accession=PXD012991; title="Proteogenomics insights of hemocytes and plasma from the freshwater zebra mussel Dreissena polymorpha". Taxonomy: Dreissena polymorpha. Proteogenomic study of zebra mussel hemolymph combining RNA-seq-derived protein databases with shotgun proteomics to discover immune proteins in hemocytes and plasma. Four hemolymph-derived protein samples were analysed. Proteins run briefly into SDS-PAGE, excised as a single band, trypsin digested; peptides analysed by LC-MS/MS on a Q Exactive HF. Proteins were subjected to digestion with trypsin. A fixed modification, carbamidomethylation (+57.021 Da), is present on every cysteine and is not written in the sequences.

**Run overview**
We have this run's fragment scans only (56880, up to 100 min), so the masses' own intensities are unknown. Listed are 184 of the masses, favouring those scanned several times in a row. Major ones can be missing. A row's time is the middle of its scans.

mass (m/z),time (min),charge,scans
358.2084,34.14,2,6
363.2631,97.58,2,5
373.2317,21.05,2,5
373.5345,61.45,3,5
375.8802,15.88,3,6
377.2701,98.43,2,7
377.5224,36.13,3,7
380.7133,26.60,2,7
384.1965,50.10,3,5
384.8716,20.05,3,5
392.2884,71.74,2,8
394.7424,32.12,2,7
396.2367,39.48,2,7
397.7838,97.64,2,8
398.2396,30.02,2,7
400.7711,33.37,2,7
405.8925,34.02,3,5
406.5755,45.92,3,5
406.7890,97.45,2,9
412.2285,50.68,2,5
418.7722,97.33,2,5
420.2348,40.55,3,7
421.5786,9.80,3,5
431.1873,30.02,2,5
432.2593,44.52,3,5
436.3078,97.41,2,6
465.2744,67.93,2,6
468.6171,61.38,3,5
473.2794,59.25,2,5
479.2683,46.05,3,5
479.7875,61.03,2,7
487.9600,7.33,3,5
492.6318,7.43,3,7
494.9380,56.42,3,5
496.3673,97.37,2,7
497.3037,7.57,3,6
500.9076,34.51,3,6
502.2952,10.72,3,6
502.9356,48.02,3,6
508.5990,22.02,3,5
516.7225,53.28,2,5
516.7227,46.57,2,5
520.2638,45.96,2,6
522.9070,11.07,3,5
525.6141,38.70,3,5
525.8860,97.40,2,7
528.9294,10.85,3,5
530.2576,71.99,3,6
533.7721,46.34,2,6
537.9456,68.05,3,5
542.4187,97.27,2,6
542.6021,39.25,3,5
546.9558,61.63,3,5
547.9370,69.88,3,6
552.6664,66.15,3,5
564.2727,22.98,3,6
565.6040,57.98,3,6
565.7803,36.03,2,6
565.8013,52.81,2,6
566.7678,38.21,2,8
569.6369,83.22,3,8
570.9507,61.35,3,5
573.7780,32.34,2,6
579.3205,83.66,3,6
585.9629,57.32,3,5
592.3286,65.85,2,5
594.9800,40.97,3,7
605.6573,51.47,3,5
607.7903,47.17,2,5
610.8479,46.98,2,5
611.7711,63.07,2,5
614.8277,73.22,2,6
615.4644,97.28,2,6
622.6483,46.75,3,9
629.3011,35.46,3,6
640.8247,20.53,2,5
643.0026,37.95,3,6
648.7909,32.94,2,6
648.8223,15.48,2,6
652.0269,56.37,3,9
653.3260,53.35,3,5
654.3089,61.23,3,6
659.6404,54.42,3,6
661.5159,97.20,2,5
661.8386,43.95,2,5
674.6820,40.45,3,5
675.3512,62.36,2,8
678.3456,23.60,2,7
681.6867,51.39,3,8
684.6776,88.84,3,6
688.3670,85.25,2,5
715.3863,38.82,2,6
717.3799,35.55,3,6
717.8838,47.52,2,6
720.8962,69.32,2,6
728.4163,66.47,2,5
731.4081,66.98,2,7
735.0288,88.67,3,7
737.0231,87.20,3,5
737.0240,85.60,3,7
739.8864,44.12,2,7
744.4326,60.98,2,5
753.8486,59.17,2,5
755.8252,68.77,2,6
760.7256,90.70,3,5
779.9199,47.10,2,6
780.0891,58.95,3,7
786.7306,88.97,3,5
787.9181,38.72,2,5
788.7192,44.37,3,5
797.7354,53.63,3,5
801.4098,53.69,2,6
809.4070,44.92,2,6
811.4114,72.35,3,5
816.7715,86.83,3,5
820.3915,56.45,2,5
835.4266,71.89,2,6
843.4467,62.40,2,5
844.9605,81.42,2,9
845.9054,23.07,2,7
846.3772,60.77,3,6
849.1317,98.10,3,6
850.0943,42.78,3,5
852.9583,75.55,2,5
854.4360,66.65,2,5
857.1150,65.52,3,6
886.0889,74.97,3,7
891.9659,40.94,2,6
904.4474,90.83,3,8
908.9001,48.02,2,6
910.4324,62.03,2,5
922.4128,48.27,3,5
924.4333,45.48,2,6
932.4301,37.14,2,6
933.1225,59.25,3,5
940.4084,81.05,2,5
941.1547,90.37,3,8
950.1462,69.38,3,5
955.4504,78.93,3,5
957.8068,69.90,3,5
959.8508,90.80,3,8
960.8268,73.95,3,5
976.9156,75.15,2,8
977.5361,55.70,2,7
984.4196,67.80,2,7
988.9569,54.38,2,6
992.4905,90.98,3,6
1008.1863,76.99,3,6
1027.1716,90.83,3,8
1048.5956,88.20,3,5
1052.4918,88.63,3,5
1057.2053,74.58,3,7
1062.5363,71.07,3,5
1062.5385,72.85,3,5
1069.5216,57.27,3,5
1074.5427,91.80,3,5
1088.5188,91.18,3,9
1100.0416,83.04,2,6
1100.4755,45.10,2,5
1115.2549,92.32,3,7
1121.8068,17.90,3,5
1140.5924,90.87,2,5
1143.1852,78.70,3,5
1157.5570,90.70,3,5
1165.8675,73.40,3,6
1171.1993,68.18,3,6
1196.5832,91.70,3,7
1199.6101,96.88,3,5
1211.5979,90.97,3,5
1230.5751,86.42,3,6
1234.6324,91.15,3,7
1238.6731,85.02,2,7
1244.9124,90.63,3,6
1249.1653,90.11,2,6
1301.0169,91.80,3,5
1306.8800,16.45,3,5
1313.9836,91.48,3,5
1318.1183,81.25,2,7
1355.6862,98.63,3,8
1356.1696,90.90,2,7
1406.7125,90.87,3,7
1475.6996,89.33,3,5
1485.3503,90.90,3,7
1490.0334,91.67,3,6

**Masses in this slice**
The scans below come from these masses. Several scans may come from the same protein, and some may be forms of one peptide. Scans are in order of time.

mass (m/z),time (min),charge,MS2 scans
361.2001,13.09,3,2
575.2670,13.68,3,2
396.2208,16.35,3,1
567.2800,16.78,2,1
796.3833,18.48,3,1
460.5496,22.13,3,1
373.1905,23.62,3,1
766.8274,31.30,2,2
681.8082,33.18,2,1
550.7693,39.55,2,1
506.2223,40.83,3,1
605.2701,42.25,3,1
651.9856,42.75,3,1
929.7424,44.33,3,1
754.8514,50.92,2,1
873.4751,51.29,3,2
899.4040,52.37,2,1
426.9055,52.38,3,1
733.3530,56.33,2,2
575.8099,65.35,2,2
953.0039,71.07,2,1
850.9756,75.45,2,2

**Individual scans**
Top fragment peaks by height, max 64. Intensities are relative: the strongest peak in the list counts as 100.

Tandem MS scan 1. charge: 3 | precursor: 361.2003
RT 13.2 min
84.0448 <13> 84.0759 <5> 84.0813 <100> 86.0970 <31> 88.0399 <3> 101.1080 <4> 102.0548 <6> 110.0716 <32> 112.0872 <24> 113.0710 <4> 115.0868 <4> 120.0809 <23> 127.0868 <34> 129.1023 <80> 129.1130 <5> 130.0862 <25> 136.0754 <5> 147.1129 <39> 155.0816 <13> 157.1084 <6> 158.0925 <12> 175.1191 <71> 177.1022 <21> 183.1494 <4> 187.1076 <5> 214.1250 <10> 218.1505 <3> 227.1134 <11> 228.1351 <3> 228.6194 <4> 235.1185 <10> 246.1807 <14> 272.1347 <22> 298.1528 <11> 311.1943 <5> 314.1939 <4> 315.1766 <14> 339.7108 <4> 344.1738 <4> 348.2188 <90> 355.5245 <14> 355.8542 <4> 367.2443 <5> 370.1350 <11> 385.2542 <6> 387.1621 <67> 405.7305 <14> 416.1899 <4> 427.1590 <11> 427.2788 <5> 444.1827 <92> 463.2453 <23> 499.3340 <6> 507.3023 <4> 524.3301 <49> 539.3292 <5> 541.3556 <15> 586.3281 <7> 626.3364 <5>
ID: RDDGPPIRR
Estimated confidence: 99%
Protein: Eukaryotic translation initiation factor 3 subunit A (DPMN_164992, A0A9D4EW33)
What each peak is: 444.1827: b4, 348.2188: y6^2, 175.1191: y1, 387.1621: b3, 524.3301: y4-17, 127.0868: int. GP-28, 86.0970: L/I immonium, 112.0872: R-17 immonium, 463.2453: y8^2, 272.1347: b2, 541.3556: y4, 355.5245: precursor-17^3, 405.7305: y7^2, 155.0816: int. GP, 158.0925: y1-17, 370.1350: b3-17, 427.1590: b4-17, 157.1084: y1-18, 427.2788: y3-17, 311.1943: y5-17^2, 129.1130: a1, 367.2443: int. PIR, 416.1899: a4, 314.1939: y2-17, 88.0399: D immonium

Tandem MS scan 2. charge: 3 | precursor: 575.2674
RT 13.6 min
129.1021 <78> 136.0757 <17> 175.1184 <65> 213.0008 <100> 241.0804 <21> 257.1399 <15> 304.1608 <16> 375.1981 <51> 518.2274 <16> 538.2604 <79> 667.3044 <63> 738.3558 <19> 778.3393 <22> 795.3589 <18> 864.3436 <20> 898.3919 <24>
ID: EKREQEEQEYAER
Estimated confidence: 99%
Protein: Eukaryotic translation initiation factor 3 subunit A (DPMN_164992, A0A9D4EW33)
What each peak is: 538.2604: y4, 175.1184: y1, 667.3044: y5, 375.1981: y3, 778.3393: y6-17, 795.3589: y6, 136.0757: Y immonium, 304.1608: y2

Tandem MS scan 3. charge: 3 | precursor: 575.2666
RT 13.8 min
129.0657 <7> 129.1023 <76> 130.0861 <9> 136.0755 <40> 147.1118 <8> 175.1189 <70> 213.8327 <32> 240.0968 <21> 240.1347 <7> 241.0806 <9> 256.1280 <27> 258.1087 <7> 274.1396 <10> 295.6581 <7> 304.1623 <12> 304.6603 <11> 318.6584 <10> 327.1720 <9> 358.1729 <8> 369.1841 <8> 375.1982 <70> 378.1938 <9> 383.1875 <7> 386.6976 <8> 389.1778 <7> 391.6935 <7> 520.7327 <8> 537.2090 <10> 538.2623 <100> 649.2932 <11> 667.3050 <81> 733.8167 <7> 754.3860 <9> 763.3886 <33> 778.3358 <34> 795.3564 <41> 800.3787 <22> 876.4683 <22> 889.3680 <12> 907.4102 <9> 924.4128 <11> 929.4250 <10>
The same precursor as scan 2 and at about the same time. Shared peaks include that scan's y1, y2, y3, y4, y5 and y6.
ID: EKREQEEQEYAER
Estimated confidence: 99%
Protein: Eukaryotic translation initiation factor 3 subunit A (DPMN_164992, A0A9D4EW33)
What each peak is: 538.2623: y4, 667.3050: y5, 375.1982: y3, 175.1189: y1, 795.3564: y6, 136.0755: Y immonium, 778.3358: y6-17, 800.3787: b6, 240.0968: int. EQ-18, 304.1623: y2, 649.2932: y5-18, 924.4128: y7, 929.4250: b7, 327.1720: b5-18^2, 358.1729: y3-17, 520.7327: b8-17^2, 733.8167: y11^2, 240.1347: b2-18, 391.6935: b6-18^2, 258.1087: int. EQ, 389.1778: y6-18^2

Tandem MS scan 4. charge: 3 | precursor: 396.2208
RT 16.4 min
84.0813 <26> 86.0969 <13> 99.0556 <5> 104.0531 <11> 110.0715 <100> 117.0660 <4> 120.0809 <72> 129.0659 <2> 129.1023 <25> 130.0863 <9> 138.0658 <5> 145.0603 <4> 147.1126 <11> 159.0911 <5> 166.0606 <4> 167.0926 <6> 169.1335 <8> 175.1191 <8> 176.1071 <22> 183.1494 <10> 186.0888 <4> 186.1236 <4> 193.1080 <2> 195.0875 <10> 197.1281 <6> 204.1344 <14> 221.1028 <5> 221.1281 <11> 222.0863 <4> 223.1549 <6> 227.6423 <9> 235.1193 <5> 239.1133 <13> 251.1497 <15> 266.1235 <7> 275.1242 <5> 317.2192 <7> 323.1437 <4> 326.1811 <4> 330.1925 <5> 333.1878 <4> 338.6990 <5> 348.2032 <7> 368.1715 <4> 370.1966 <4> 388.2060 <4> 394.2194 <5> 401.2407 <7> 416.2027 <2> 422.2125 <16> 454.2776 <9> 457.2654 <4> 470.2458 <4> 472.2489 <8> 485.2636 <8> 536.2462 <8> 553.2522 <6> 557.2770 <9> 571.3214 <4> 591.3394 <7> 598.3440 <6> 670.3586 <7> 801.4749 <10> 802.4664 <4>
ID: FTHPLHHLGK
Estimated confidence: 99%
Protein: Thioredoxin domain-containing protein (DPMN_189484, A0A9D4DTL9)
What each peak is: 110.0715: H immonium, 120.0809: F immonium, 84.0813: K-17 immonium, 129.1023: y1-18, 251.1497: int. LH, 204.1344: y2, 86.0969: L/I immonium, 239.1133: int. TH, 221.1281: a2, 147.1126: y1, 801.4749: y7, 130.0863: y1-17, 454.2776: y4, 227.6423: y4^2, 485.2636: int. HPLH, 591.3394: y5, 317.2192: y3, 348.2032: int. HPL, 401.2407: y7^2, 223.1549: int. LH-28, 598.3440: int. PLHHL, 221.1028: int. TH-18, 275.1242: int. HH, 235.1193: int. HP, 368.1715: b3-18, 186.1236: y2-18

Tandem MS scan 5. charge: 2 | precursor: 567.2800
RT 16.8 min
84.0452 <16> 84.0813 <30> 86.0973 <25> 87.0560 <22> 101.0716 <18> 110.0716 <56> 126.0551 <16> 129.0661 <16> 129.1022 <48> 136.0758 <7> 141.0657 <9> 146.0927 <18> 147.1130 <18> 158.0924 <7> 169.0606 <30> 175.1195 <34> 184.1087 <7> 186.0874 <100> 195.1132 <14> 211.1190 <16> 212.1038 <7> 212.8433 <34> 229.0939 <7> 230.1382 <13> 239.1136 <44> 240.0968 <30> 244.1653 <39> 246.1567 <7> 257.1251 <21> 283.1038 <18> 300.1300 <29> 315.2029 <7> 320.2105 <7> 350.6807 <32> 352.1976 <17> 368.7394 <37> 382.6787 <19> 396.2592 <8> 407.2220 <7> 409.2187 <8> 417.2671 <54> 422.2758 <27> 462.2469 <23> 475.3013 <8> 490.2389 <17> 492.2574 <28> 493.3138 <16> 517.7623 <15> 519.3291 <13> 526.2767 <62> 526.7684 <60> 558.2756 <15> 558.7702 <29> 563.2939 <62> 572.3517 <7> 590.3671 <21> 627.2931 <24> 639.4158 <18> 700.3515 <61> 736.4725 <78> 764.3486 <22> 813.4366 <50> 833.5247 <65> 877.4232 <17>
ID: QQLHAM(ox)YAR
Estimated confidence: 99%
Protein: Pyruvate kinase (DPMN_181123, A0A9D4I507)
What each peak is: 563.2939: y5-64, 700.3515: y6-64, 110.0716: H immonium, 813.4366: y7-64, 239.1136: b2-18, 175.1195: y1, 350.6807: y6-64^2, 240.0968: b2-17, 558.7702: precursor-17^2, 492.2574: y4-64, 86.0973: L/I immonium, 627.2931: y5, 764.3486: y6, 257.1251: b2, 382.6787: y6^2, 101.0716: a1, 352.1976: b3-18, 490.2389: b4-17, 877.4232: y7, 84.0452: Q-17 immonium, 558.2756: precursor-18^2, 409.2187: y3, 246.1567: y2, 136.0758: Y immonium, 158.0924: y1-17

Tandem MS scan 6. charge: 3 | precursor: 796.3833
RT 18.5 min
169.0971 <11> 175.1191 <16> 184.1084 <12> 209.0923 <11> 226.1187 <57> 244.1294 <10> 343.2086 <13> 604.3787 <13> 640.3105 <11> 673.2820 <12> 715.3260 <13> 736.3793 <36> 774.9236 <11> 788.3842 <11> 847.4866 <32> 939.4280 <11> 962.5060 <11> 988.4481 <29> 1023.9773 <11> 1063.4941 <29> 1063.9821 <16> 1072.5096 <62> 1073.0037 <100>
ID: DKPASSSQDHKEDDGWTTVKR
Estimated confidence: 90%
Protein: Eukaryotic translation initiation factor 3 subunit A (DPMN_164992, A0A9D4EW33)
What each peak is: 1073.0037: y19^2 13C, 1072.5096: y19^2, 226.1187: b2-18, 847.4866: y7, 1063.4941: y19-18^2, 1063.9821: y19-17^2, 175.1191: y1, 604.3787: y5, 169.0971: int. PA, 962.5060: y8, 1023.9773: y18^2, 244.1294: b2

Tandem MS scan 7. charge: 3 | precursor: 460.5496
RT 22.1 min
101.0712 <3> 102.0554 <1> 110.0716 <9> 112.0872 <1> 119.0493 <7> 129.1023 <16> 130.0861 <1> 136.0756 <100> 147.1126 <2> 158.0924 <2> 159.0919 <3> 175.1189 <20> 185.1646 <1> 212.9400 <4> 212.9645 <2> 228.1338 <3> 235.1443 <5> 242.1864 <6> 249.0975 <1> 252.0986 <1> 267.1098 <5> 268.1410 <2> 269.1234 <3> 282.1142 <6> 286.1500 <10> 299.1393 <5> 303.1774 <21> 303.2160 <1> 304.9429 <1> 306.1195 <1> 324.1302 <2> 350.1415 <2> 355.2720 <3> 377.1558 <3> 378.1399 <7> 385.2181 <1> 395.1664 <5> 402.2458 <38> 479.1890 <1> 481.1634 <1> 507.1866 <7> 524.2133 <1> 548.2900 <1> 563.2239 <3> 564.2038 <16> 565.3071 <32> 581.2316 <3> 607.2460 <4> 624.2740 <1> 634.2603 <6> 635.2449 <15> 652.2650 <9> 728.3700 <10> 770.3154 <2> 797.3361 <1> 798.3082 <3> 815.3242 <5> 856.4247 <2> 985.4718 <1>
ID: QEHEGAYYVQR
Estimated confidence: 99%
Protein: Pyruvate kinase (DPMN_181123, A0A9D4I507)
What each peak is: 136.0756: Y immonium, 402.2458: y3, 565.3071: y4, 303.1774: y2, 175.1189: y1, 564.2038: b5-17, 635.2449: b6-17, 286.1500: y2-17, 728.3700: y5, 652.2650: b6, 110.0716: H immonium, 378.1399: b3-17, 507.1866: b4-17, 634.2603: b6-18, 282.1142: b5-18^2, 815.3242: b7, 395.1664: b3, 267.1098: int. EH, 377.1558: b3-18, 798.3082: b7-17, 228.1338: int. VQ, 581.2316: b5, 563.2239: b5-18, 101.0712: a1, 324.1302: int. HEG, 856.4247: y7, 158.0924: y1-17, 624.2740: a6, 524.2133: b4, 249.0975: int. EH-18, 306.1195: int. HEG-18, 112.0872: R-17 immonium, 385.2181: y3-17, 102.0554: E immonium, 985.4718: y8

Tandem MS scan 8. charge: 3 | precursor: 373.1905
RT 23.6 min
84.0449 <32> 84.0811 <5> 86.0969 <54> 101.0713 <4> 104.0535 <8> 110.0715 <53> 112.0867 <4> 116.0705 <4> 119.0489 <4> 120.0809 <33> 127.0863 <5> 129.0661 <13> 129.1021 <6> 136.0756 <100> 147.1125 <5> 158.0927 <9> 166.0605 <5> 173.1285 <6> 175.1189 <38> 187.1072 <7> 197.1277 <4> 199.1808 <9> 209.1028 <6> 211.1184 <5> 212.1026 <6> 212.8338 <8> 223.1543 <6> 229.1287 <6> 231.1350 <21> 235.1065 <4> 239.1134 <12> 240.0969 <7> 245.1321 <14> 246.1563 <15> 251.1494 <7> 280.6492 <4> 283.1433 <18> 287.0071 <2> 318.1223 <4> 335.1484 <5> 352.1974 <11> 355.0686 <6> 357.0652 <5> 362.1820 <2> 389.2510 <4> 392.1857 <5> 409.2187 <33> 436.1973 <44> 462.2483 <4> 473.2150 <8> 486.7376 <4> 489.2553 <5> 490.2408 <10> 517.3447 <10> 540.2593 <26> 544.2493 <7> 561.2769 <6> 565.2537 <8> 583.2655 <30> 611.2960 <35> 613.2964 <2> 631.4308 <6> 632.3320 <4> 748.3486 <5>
Against scan 5, this peptide measures about 16.00 Da lighter. Recurring here: that scan's y1, y2 and y3. Shifted by that mass: that scan's y5 to 611.2960, y6 to 748.3486.
ID: QQLHAMYAR
Estimated confidence: 99%
Protein: Pyruvate kinase (DPMN_181123, A0A9D4I507)
What each peak is: 136.0756: Y immonium, 86.0969: L/I immonium, 110.0715: H immonium, 175.1189: y1, 611.2960: y5, 409.2187: y3, 84.0449: Q-17 immonium, 540.2593: y4, 246.1563: y2, 245.1321: b4-18^2, 239.1134: b2-18, 352.1974: b3-18, 490.2408: b4-17, 158.0927: y1-17, 104.0535: M immonium, 240.0969: b2-17, 251.1494: int. LH, 561.2769: b5-17, 229.1287: a2, 209.1028: int. HA, 223.1543: int. LH-28, 748.3486: y6, 489.2553: b4-18, 112.0867: R-17 immonium, 101.0713: a1, 486.7376: y8-17^2, 280.6492: b5-18^2, 235.1065: int. YA

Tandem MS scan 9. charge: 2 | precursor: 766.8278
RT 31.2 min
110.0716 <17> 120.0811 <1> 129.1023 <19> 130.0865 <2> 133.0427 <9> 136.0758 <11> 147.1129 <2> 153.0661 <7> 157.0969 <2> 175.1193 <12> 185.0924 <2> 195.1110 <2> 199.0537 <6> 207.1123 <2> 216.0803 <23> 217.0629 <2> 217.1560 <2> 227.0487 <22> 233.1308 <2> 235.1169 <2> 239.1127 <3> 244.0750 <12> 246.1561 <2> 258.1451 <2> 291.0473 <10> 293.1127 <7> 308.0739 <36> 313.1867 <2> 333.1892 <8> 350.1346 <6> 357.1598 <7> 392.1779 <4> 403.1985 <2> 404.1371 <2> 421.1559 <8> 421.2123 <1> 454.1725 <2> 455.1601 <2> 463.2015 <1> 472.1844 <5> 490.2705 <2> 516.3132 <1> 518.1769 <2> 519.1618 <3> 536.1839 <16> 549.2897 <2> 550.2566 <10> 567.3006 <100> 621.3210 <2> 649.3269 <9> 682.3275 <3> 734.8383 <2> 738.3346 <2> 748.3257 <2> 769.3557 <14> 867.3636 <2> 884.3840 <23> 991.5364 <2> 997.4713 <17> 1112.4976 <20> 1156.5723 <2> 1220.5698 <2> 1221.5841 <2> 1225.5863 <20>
ID: CM(ox)LDIDSDPHSAR
Estimated confidence: 99%
Protein: Pyruvate kinase (DPMN_181123, A0A9D4I507)
What each peak is: 567.3006: y5, 308.0739: b2, 884.3840: y8, 1112.4976: y10, 1225.5863: y11, 110.0716: H immonium, 997.4713: y9, 536.1839: b4, 769.3557: y7, 244.0750: b2-64, 175.1193: y1, 133.0427: a1, 333.1892: y3, 421.1559: b3, 357.1598: b3-64, 472.1844: b4-64, 682.3275: y6, 246.1561: y2, 235.1169: int. PH, 518.1769: b4-18, 549.2897: y5-18, 867.3636: y8-17

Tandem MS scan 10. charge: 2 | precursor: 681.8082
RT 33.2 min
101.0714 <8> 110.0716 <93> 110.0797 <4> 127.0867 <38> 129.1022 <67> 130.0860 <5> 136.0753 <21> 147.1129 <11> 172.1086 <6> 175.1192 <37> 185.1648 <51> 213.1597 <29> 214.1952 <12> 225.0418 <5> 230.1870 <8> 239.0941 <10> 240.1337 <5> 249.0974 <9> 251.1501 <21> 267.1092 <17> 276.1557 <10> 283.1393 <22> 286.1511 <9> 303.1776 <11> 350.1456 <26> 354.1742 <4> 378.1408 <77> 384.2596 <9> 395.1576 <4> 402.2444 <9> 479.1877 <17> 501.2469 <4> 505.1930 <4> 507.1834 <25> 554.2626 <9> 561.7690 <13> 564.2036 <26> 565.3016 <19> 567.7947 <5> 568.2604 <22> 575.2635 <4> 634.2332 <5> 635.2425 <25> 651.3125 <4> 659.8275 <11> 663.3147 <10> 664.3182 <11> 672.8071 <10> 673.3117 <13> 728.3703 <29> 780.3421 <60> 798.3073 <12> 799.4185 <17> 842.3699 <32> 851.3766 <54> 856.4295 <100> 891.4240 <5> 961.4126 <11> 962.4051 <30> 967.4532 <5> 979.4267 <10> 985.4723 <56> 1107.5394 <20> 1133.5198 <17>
Against scan 7, this peptide measures about 17.03 Da lighter. Recurring here: scan 7's y1, y2, y3, y5, y7 and y8. Shifted by that mass: scan 7's b3 to 378.1408, b4 to 507.1834, b5 to 564.2036, b6 to 635.2425, b7 to 798.3073.
ID: (pyro)-QEHEGAYYVQR
Estimated confidence: 99%
Protein: Pyruvate kinase (DPMN_181123, A0A9D4I507)
What each peak is: 856.4295: y7, 110.0716: H immonium, 378.1408: b3, 985.4723: y8, 175.1192: y1, 728.3703: y5, 350.1456: a3, 564.2036: b5, 635.2425: b6, 507.1834: b4, 136.0753: Y immonium, 267.1092: int. EH, 479.1877: a4, 561.7690: y9^2, 673.3117: precursor-18^2 13C, 798.3073: b7, 303.1776: y2, 672.8071: precursor-18^2, 286.1511: y2-17, 554.2626: int. YYVQ, 402.2444: y3, 249.0974: int. EH-18, 101.0714: Q immonium, 967.4532: y8-18

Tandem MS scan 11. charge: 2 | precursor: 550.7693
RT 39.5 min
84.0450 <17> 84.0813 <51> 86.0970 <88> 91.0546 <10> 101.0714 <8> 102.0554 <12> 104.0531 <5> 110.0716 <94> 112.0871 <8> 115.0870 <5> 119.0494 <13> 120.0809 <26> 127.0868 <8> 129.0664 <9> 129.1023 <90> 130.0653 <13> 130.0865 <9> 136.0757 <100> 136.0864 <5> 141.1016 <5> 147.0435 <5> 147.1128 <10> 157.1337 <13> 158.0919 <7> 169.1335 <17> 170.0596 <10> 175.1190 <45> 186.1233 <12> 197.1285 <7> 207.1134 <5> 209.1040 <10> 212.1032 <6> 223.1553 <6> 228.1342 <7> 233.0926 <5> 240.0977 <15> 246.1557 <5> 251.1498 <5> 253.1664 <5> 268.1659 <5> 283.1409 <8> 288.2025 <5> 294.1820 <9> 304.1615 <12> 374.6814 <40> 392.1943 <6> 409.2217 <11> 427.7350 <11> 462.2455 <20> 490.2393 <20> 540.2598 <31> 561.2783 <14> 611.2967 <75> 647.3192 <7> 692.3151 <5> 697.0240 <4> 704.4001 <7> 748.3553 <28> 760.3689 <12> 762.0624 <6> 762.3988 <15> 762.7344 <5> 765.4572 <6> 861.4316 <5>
Against scan 8, the neutral mass is about 17.03 Da lighter. The peaks in common include scan 8's y1, y2, y3, y4, y5 and y6.
ID: (pyro)-QQLHAMYAR
Estimated confidence: 99%
Protein: Pyruvate kinase (DPMN_181123, A0A9D4I507)
What each peak is: 136.0757: Y immonium, 110.0716: H immonium, 86.0970: L/I immonium, 611.2967: y5, 175.1190: y1, 374.6814: y6^2, 540.2598: y4, 748.3553: y6, 462.2455: a4, 490.2393: b4, 84.0450: a1, 240.0977: b2, 561.2783: b5, 409.2217: y3, 209.1040: int. HA, 101.0714: Q immonium, 112.0871: R-17 immonium, 158.0919: y1-17, 212.1032: a2, 223.1553: int. LH-28, 392.1943: y3-17, 246.1557: y2, 861.4316: y7, 251.1498: int. LH, 692.3151: b6, 104.0531: M immonium

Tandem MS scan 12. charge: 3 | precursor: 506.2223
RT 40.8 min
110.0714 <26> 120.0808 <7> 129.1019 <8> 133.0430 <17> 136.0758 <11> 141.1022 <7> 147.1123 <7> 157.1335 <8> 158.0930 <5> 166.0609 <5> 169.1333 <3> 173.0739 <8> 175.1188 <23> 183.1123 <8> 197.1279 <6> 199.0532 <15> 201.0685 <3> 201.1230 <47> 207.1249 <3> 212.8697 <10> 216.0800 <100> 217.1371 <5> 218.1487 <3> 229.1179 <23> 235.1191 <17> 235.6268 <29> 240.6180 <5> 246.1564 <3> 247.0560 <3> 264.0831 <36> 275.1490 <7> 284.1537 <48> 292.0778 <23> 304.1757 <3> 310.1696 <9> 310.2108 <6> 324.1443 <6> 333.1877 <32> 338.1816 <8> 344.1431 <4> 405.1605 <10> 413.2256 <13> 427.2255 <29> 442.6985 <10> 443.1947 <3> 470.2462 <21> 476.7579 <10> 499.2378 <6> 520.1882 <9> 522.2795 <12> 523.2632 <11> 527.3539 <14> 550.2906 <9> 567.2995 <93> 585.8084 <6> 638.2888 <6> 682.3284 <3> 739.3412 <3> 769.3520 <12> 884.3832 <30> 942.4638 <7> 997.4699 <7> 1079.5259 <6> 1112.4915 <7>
Relative to scan 9, the neutral mass is about 16.00 Da lighter. Recurring here: scan 9's y2, y3, y5, y6, y7, y8, y9 and y10. Moved by the same mass: that scan's b2 to 292.0778, b3 to 405.1605, b4 to 520.1882.
ID: CMLDIDSDPHSAR
Estimated confidence: 99%
Protein: Pyruvate kinase (DPMN_181123, A0A9D4I507)
What each peak is: 567.2995: y5, 284.1537: y5^2, 201.1230: int. LD-28, 264.0831: a2, 333.1877: y3, 884.3832: y8, 235.6268: y4^2, 110.0714: H immonium, 292.0778: b2, 229.1179: int. LD, 175.1188: y1, 470.2462: y4, 235.1191: int. PH, 133.0430: a1, 769.3520: y7, 442.6985: y8^2, 405.1605: b3, 520.1882: b4, 1112.4915: y10, 275.1490: y5-18^2, 997.4699: y9, 499.2378: y9^2, 158.0930: y1-17, 344.1431: int. DID, 246.1564: y2, 207.1249: int. PH-28, 682.3284: y6

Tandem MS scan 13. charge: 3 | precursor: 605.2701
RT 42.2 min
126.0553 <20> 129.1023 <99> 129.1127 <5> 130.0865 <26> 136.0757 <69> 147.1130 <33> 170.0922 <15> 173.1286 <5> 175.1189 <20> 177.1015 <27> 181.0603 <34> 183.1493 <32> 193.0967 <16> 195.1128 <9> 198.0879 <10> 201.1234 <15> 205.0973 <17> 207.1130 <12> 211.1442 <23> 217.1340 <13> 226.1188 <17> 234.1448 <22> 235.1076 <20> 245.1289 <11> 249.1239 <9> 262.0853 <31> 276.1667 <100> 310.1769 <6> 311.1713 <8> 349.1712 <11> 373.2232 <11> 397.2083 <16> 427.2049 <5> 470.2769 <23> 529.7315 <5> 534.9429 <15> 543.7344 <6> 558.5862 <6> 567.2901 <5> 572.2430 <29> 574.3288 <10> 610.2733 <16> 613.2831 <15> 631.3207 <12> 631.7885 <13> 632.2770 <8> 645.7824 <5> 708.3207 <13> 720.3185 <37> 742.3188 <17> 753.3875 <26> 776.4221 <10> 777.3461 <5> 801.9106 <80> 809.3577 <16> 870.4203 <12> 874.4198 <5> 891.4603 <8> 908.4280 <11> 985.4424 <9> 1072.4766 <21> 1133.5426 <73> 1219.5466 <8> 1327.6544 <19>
ID: NM(ox)IGYFSDKETDSYK
Estimated confidence: 99%
Protein: Thioredoxin domain-containing protein (DPMN_189484, A0A9D4DTL9)
What each peak is: 129.1023: y1-18, 136.0757: Y immonium, 720.3185: y12^2, 147.1130: y1, 262.0853: b2, 130.0865: y1-17, 1072.4766: b9, 742.3188: b6, 610.2733: y10^2, 397.2083: y3, 613.2831: y5, 870.4203: y7, 198.0879: b2-64, 985.4424: y8, 1219.5466: y10, 311.1713: b3-64, 310.1769: y2, 427.2049: y7-17^2
Likely co-fragmented peptide: IPPPFKPQVTSETDTR (3+, m/z 604.99): 175.1189: y1, 211.1442: b2, 276.1667: y2, 708.3207: y6, 809.3577: y7, 908.4280: y8, 1133.5426: y10

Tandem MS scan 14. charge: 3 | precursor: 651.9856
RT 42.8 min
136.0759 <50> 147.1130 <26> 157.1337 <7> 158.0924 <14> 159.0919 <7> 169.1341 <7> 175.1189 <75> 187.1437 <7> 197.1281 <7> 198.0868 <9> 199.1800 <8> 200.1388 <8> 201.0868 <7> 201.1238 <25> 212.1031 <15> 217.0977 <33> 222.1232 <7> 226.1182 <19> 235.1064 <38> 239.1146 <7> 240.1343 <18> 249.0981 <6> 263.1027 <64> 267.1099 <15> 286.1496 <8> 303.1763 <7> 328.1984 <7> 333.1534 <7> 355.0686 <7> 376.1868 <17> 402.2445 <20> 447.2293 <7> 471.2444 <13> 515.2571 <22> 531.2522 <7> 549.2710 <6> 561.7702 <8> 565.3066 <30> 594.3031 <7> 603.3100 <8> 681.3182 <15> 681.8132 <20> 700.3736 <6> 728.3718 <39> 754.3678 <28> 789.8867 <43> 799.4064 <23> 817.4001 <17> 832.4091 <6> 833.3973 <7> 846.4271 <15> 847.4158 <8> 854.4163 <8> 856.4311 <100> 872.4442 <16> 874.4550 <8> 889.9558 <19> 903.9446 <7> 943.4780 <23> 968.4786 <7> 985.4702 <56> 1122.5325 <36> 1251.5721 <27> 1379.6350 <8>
Compared with scan 7, the neutral mass is about 574.31 Da heavier. Shared peaks include scan 7's y1, y2, y3, y4, y5, y7 and y8.
ID: FDLAKQEHEGAYYVQR
Estimated confidence: 99%
Protein: Pyruvate kinase (DPMN_181123, A0A9D4I507)
What each peak is: 856.4311: y7, 175.1189: y1, 263.1027: b2, 985.4702: y8, 136.0759: Y immonium, 789.8867: y13^2, 728.3718: y5, 235.1064: a2, 1122.5325: y9, 565.3066: y4, 754.3678: y12^2, 1251.5721: y10, 799.4064: y6, 681.8132: y11-17^2, 402.2445: y3, 376.1868: b3, 846.4271: y14^2, 681.3182: y11-18^2, 267.1099: int. EH, 158.0924: y1-17, 200.1388: int. AK, 561.7702: y9^2, 286.1496: y2-17, 1379.6350: y11, 303.1763: y2, 328.1984: int. AKQ, 903.9446: y15^2, 239.1146: int. EH-28, 249.0981: int. EH-18

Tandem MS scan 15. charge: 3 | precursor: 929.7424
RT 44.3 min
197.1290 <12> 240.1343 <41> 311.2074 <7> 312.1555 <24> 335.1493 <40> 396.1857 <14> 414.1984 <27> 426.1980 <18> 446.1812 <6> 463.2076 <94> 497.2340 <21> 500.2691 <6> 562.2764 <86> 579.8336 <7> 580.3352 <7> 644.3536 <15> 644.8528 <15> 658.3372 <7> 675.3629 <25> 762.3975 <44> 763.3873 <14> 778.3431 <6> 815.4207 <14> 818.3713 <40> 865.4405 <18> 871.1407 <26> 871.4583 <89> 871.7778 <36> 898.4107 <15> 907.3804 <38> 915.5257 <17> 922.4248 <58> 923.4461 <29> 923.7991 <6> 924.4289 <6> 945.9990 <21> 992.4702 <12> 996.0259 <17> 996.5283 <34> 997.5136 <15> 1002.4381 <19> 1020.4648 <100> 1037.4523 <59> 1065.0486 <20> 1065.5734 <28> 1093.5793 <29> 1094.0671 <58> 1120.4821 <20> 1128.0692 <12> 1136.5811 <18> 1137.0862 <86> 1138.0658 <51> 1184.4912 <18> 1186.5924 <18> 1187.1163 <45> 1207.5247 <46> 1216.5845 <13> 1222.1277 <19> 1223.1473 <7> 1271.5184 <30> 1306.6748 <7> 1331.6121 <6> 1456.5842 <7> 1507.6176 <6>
ID: TTCGTKEEIPVDNASM(ox)DCSIVQCR
Estimated confidence: 75%
What each peak is: 1020.4648: b9, 463.2076: y3, 562.2764: y4, 1037.4523: y8, 922.4248: y7, 1207.5247: y10-64, 762.3975: y6, 335.1493: y2, 907.3804: b8, 1271.5184: y10, 675.3629: y5, 312.1555: int. PVD, 497.2340: int. PVDNA, 1120.4821: y9-64, 1184.4912: y9, 426.1980: int. PVDN, 1216.5845: b11, 992.4702: a9, 1456.5842: y12, 658.3372: y5-17, 778.3431: b7, 500.2691: int. KEEI, 1331.6121: b12, 446.1812: y3-17, 1507.6176: y13-64

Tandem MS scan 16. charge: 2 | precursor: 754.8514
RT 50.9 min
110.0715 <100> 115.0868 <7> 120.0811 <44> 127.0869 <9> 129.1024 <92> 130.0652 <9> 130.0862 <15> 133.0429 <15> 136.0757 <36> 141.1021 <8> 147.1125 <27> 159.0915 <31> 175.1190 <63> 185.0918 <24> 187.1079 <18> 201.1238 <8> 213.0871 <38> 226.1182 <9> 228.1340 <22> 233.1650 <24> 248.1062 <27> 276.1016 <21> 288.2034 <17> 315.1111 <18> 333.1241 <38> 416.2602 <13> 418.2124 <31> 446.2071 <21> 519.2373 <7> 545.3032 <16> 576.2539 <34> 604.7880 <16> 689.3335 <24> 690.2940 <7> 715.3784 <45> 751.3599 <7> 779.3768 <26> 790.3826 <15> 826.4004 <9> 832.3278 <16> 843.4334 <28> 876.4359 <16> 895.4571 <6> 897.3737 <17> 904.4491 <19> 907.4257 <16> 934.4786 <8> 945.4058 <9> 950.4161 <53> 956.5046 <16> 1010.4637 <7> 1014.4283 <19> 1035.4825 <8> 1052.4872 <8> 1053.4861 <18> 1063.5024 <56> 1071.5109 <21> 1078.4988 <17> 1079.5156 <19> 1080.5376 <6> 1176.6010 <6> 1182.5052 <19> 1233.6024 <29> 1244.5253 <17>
ID: (carb)-MTGIICTIGPSCR
Estimated confidence: 80%
Protein: Pyruvate kinase (DPMN_181123, A0A9D4I507), if the peptide is right
What each peak is: 175.1190: y1, 1063.5024: y9, 950.4161: y8, 333.1241: b3, 576.2539: y5, 418.2124: a4, 1233.6024: y11, 248.1062: a2, 689.3335: y6, 276.1016: b2, 446.2071: b4, 315.1111: b3-18, 133.0429: C(cam) immonium, 790.3826: y7, 519.2373: y4, 1176.6010: y10

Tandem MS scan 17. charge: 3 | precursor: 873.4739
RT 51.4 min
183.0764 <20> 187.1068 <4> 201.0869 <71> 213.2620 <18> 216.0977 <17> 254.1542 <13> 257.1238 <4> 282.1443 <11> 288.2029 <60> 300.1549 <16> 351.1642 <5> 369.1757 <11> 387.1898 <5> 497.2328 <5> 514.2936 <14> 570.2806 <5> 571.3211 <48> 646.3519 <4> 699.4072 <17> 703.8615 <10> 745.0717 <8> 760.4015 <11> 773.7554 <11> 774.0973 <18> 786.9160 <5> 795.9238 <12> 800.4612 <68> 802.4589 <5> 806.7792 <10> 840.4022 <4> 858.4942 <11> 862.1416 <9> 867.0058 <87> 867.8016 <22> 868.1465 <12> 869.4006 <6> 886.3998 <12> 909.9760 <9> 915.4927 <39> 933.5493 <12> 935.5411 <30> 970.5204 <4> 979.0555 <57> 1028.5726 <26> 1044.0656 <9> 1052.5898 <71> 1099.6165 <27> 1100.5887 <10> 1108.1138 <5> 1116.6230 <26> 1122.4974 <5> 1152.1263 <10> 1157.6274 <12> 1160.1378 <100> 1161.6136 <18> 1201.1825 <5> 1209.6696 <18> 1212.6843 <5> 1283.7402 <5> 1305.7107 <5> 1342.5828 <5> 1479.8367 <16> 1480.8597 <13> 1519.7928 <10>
ID: EAVSQFSHPRPVAIALDTKGPEIR
Estimated confidence: 99%
Protein: Pyruvate kinase (DPMN_181123, A0A9D4I507)
What each peak is: 1160.1378: y21^2, 867.0058: y16^2, 201.0869: b2, 1052.5898: y19^2, 800.4612: y7, 288.2029: y2, 979.0555: y18^2, 571.3211: y5, 915.4927: y8, 935.5411: y17^2, 1099.6165: y10, 1116.6230: y20^2, 1028.5726: y9, 867.8016: precursor-17^3, 183.0764: b2-18, 1209.6696: y22^2, 699.4072: y6, 216.0977: int. SQ, 300.1549: b3, 1479.8367: y14, 514.2936: y4, 795.9238: b15^2, 886.3998: b8, 282.1443: b3-18, 760.4015: b14^2, 858.4942: y16-17^2, 773.7554: y21^3, 369.1757: b4-18, 1519.7928: b14, 703.8615: b13^2, 806.7792: y22^3, 909.9760: b17^2, 1044.0656: b20-18^2, 1212.6843: y11, 1108.1138: y20-17^2, 786.9160: b15-18^2, 387.1898: b4, 1283.7402: y12, 570.2806: b10^2, 497.2328: b5-18, 970.5204: y18-17^2, 187.1068: int. VS

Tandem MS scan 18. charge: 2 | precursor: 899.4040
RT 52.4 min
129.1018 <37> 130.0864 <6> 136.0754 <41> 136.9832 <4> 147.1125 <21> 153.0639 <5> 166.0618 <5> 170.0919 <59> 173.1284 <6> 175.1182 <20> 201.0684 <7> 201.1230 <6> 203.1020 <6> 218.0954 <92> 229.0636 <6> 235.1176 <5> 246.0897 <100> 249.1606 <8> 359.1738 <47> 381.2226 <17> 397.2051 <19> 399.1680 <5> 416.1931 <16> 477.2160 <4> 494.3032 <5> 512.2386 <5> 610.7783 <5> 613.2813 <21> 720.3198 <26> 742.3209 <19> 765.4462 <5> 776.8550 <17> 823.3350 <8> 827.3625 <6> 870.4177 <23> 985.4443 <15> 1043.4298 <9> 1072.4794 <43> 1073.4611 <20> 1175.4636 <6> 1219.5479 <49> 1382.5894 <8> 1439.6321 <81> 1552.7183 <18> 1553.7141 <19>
Against scan 13, this peptide measures about 16.00 Da lighter. The peaks in common include that scan's y1, y3, y5, y7, y8, y10 and y12^2. Moved by the same mass: scan 13's b2 to 246.0897.
ID: NMIGYFSDKETDSYK
Estimated confidence: 99%
Protein: Thioredoxin domain-containing protein (DPMN_189484, A0A9D4DTL9)
What each peak is: 246.0897: b2, 218.0954: a2, 1439.6321: y12, 1219.5479: y10, 359.1738: b3, 1072.4794: y9, 136.0754: Y immonium, 129.1018: y1-18, 720.3198: y12^2, 870.4177: y7, 147.1125: y1, 613.2813: y5, 1553.7141: y13 13C, 742.3209: y6, 397.2051: y3, 1552.7183: y13, 776.8550: y13^2, 416.1931: b4, 985.4443: y8, 1382.5894: y11, 130.0864: y1-17, 229.0636: b2-17, 399.1680: b4-17, 512.2386: y4

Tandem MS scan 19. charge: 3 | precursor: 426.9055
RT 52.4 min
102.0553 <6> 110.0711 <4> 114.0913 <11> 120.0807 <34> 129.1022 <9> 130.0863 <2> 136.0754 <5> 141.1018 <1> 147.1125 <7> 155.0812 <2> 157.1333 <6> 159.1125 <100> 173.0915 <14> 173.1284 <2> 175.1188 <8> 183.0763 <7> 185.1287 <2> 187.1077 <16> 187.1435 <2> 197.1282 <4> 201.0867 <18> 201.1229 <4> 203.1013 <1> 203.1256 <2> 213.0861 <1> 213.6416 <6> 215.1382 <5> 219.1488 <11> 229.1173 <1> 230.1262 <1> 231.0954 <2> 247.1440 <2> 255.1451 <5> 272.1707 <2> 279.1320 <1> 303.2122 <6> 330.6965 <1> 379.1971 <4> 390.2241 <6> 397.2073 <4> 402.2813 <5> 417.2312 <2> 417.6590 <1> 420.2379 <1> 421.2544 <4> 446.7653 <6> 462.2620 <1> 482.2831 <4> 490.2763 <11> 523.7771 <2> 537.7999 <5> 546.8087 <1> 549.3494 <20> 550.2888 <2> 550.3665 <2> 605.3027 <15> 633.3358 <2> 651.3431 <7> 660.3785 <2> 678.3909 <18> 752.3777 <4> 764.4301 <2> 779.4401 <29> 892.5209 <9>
ID: SVEALTEFVRK
Estimated confidence: 99%
Protein: Thioredoxin domain-containing protein (DPMN_189484, A0A9D4DTL9)
What each peak is: 159.1125: a2, 120.0807: F immonium, 779.4401: y6, 549.3494: y4, 678.3909: y5, 201.0867: int. EA, 187.1077: b2, 173.0915: int. EA-28, 219.1488: int. FV-28, 129.1022: y1-18, 892.5209: y7, 147.1125: y1, 183.0763: int. EA-18, 303.2122: y2, 390.2241: y6^2, 446.7653: y7^2, 102.0553: E immonium, 157.1333: int. AL-28, 402.2813: y3, 537.7999: y9-18^2, 215.1382: int. LT, 201.1229: int. VE-28, 197.1282: int. LT-18, 482.2831: y8^2, 130.0863: y1-17, 187.1435: int. LT-28, 231.0954: int. TE, 660.3785: y5-18, 247.1440: int. FV, 185.1287: int. AL, 229.1173: int. VE, 546.8087: y9^2, 213.0861: int. TE-18, 203.1013: int. TE-28, 330.6965: y5-18^2

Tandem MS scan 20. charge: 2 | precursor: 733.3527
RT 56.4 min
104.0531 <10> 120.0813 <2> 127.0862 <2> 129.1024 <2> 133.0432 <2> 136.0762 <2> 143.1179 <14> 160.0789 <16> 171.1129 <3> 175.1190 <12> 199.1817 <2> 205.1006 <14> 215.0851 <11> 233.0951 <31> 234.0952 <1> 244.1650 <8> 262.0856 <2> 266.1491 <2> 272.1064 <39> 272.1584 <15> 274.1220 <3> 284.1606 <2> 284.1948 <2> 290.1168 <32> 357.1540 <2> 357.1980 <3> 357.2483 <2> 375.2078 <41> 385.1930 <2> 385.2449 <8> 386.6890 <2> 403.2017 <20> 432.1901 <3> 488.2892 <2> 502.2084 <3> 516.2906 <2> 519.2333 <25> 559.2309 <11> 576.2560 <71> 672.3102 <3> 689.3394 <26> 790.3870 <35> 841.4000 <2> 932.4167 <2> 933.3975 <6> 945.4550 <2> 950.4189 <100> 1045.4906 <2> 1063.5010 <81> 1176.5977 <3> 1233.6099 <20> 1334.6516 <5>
ID: MTGIICTIGPSCR
Estimated confidence: 99%
Protein: Pyruvate kinase (DPMN_181123, A0A9D4I507)
What each peak is: 950.4189: y8, 1063.5010: y9, 576.2560: y5, 375.2078: a4, 272.1064: b3-18, 790.3870: y7, 290.1168: b3, 233.0951: b2, 689.3394: y6, 519.2333: y4, 1233.6099: y11, 403.2017: b4, 272.1584: int. TGI, 143.1179: int. GI-28, 205.1006: a2, 175.1190: y1, 215.0851: b2-18, 559.2309: y5-17, 104.0531: M immonium, 385.2449: int. TGII, 933.3975: y8-17, 1334.6516: y12, 502.2084: y4-17, 274.1220: int. IC, 171.1129: int. GI, 432.1901: int. CTIG, 672.3102: y6-17, 488.2892: a5, 262.0856: int. CT, 385.1930: b4-18, 516.2906: b5, 133.0432: C(cam) immonium, 1045.4906: y9-18, 284.1948: int. GII, 386.6890: y7-18^2

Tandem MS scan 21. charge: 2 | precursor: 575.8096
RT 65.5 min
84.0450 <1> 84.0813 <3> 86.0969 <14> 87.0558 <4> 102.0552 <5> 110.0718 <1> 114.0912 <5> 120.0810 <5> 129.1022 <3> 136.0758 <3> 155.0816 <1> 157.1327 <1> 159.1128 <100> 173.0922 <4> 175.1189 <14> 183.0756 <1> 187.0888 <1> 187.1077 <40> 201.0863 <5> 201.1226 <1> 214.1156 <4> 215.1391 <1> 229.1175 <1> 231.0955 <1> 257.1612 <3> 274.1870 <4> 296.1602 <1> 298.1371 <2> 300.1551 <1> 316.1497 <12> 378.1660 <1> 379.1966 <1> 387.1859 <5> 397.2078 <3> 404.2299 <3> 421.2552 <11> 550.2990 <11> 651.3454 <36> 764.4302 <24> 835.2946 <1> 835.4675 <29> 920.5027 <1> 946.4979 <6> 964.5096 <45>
Against scan 19, the neutral mass is about 128.09 Da lighter. Shared peaks include that scan's b2. Moved by the same mass: scan 19's y2 to 175.1189 (y1 here), y3 to 274.1870 (y2 here), y4 to 421.2552 (y3 here), y5 to 550.2990 (y4 here), y6 to 651.3454 (y5 here).
ID: SVEALTEFVR
Estimated confidence: 99%
Protein: Thioredoxin domain-containing protein (DPMN_189484, A0A9D4DTL9)
What each peak is: 159.1128: a2, 964.5096: y8, 187.1077: b2, 651.3454: y5, 835.4675: y7, 764.4302: y6, 175.1189: y1, 86.0969: L/I immonium, 316.1497: b3, 550.2990: y4, 421.2552: y3, 946.4979: y8-18, 387.1859: b4, 201.0863: int. EA, 102.0552: E immonium, 120.0810: F immonium, 173.0922: int. EA-28, 274.1870: y2, 257.1612: y2-17, 404.2299: y3-17, 298.1371: b3-18, 300.1551: int. VEA, 183.0756: int. EA-18, 201.1226: int. VE-28, 231.0955: int. TE, 378.1660: int. TEF, 84.0450: E-18 immonium, 229.1175: int. VE, 215.1391: int. LT

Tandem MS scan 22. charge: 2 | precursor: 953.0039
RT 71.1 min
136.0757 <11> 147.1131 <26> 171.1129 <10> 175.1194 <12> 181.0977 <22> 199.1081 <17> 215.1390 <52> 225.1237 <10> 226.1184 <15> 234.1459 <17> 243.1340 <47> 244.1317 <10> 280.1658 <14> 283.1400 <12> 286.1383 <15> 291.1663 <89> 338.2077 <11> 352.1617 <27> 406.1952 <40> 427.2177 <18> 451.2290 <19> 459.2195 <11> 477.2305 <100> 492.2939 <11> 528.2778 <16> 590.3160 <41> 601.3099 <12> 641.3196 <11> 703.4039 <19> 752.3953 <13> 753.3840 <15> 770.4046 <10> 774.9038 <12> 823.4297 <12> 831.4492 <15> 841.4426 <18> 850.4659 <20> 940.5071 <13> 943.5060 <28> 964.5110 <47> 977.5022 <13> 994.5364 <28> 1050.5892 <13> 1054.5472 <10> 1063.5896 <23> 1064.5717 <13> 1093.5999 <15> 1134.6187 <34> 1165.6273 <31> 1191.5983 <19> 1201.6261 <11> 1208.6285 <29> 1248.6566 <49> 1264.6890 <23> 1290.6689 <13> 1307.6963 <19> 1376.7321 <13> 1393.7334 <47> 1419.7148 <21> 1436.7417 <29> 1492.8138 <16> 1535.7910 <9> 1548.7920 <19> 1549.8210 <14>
ID: ELLGDKNAVNFLIADGSK with an M+1 precursor
Estimated confidence: 90%
Protein: Thioredoxin domain-containing protein (DPMN_189484, A0A9D4DTL9)
What each peak is: 477.2305: y5, 291.1663: y3, 215.1390: a2, 1248.6566: y12, 964.5110: y9, 243.1340: b2, 590.3160: y6, 406.1952: y4, 1134.6187: y11, 943.5060: precursor-18^2, 147.1131: y1, 1063.5896: y10, 850.4659: y8, 1548.7920: y15, 703.4039: y7, 841.4426: b8, 234.1459: y2, 753.3840: b7-17, 286.1383: int. LGD, 831.4492: y16^2, 940.5071: b9, 1376.7321: y13, 752.3953: b7-18, 823.4297: b8-18, 774.9038: y15^2, 601.3099: b11^2, 1201.6261: b11, 459.2195: y5-18, 338.2077: b3-18, 1054.5472: b10, 171.1129: int. LG, 225.1237: b2-18, 244.1317: int. DK, 770.4046: b7

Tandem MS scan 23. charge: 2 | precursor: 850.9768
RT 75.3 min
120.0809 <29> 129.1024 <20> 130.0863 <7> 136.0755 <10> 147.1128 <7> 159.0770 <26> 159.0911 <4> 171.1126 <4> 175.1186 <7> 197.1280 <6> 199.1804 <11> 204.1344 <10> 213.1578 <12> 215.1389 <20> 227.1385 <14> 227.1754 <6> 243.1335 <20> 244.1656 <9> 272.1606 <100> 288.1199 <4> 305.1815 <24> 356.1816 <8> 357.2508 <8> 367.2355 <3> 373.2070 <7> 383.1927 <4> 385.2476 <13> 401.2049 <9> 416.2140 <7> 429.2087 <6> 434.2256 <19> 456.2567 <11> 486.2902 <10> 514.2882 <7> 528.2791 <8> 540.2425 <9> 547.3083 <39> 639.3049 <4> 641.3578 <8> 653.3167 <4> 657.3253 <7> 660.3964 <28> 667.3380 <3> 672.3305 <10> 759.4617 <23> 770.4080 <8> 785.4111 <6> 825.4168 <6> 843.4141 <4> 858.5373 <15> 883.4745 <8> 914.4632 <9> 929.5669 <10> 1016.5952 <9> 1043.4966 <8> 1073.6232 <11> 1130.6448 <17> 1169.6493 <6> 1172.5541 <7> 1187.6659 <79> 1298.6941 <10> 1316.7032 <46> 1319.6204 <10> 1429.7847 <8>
ID: TGLLEGGGSAVVILETGK
Estimated confidence: 99%
Protein: Pyruvate kinase (DPMN_181123, A0A9D4I507)
What each peak is: 272.1606: b3, 1187.6659: y13, 1316.7032: y14, 547.3083: y5, 660.3964: y6, 159.0770: b2, 305.1815: y3, 759.4617: y7, 129.1024: y1-18, 243.1335: int. LE, 215.1389: int. LE-28, 434.2256: y4, 1130.6448: y12, 858.5373: y8, 385.2476: b4, 213.1578: int. VI, 1073.6232: y11, 199.1804: int. LL-28, 1298.6941: y14-18, 486.2902: a5, 204.1344: y2, 929.5669: y9, 401.2049: int. LETG, 244.1656: a3, 1016.5952: y10, 1429.7847: y15, 357.2508: a4, 147.1128: y1, 416.2140: y4-18, 130.0863: y1-17, 514.2882: b5, 825.4168: b10-18, 227.1754: int. LL, 1169.6493: y13-18, 171.1126: int. GL, 288.1199: int. ETG, 843.4141: b10, 667.3380: b8-18, 367.2355: b4-18

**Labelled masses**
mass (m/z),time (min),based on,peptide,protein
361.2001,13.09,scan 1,RDDGPPIRR,Eukaryotic translation initiation factor 3 subunit A (A0A9D4EW33)
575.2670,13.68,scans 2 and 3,EKREQEEQEYAER,Eukaryotic translation initiation factor 3 subunit A (A0A9D4EW33)
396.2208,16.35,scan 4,FTHPLHHLGK,Thioredoxin domain-containing protein (A0A9D4DTL9)
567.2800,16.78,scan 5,QQLHAM(ox)YAR,Pyruvate kinase (A0A9D4I507)
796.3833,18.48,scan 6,DKPASSSQDHKEDDGWTTVKR,Eukaryotic translation initiation factor 3 subunit A (A0A9D4EW33)
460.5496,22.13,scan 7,QEHEGAYYVQR,Pyruvate kinase (A0A9D4I507)
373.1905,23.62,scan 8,QQLHAMYAR,Pyruvate kinase (A0A9D4I507)
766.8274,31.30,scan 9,CM(ox)LDIDSDPHSAR,Pyruvate kinase (A0A9D4I507)
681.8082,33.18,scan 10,(pyro)-QEHEGAYYVQR,Pyruvate kinase (A0A9D4I507)
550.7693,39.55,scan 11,(pyro)-QQLHAMYAR,Pyruvate kinase (A0A9D4I507)
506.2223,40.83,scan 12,CMLDIDSDPHSAR,Pyruvate kinase (A0A9D4I507)
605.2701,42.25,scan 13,NM(ox)IGYFSDKETDSYK,Thioredoxin domain-containing protein (A0A9D4DTL9)
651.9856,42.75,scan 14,FDLAKQEHEGAYYVQR,Pyruvate kinase (A0A9D4I507)
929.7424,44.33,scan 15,TTCGTKEEIPVDNASM(ox)DCSIVQCR (uncertain),-
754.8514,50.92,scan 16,(carb)-MTGIICTIGPSCR (uncertain),"Pyruvate kinase (A0A9D4I507), if the peptide is right"
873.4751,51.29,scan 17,EAVSQFSHPRPVAIALDTKGPEIR,Pyruvate kinase (A0A9D4I507)
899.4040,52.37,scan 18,NMIGYFSDKETDSYK,Thioredoxin domain-containing protein (A0A9D4DTL9)
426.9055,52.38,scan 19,SVEALTEFVRK,Thioredoxin domain-containing protein (A0A9D4DTL9)
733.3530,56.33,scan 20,MTGIICTIGPSCR,Pyruvate kinase (A0A9D4I507)
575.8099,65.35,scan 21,SVEALTEFVR,Thioredoxin domain-containing protein (A0A9D4DTL9)
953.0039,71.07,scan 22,ELLGDKNAVNFLIADGSK with an M+1 precursor,Thioredoxin domain-containing protein (A0A9D4DTL9)
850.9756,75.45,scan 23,TGLLEGGGSAVVILETGK,Pyruvate kinase (A0A9D4I507)

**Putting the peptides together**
- Scans 1, 2, 3 and 6: 3 peptides of Eukaryotic translation initiation factor 3 subunit A (DPMN_164992, A0A9D4EW33). These scans cover residues 838-850, 1133-1141 and 1279-1299 of its 1299 residues.
- Scans 4, 13, 18, 19, 21 and 22: 5 peptides of Thioredoxin domain-containing protein (DPMN_189484, A0A9D4DTL9). These scans cover residues 130-140, 164-178 and 289-316 of its 520 residues.
- Scans 5, 7, 8, 9, 10, 11, 12, 14, 17, 20 and 23: 7 peptides of Pyruvate kinase (DPMN_181123, A0A9D4I507). These scans cover residues 56-80, 87-112 and 149-190 of its 630 residues. Scan 16 may belong here too.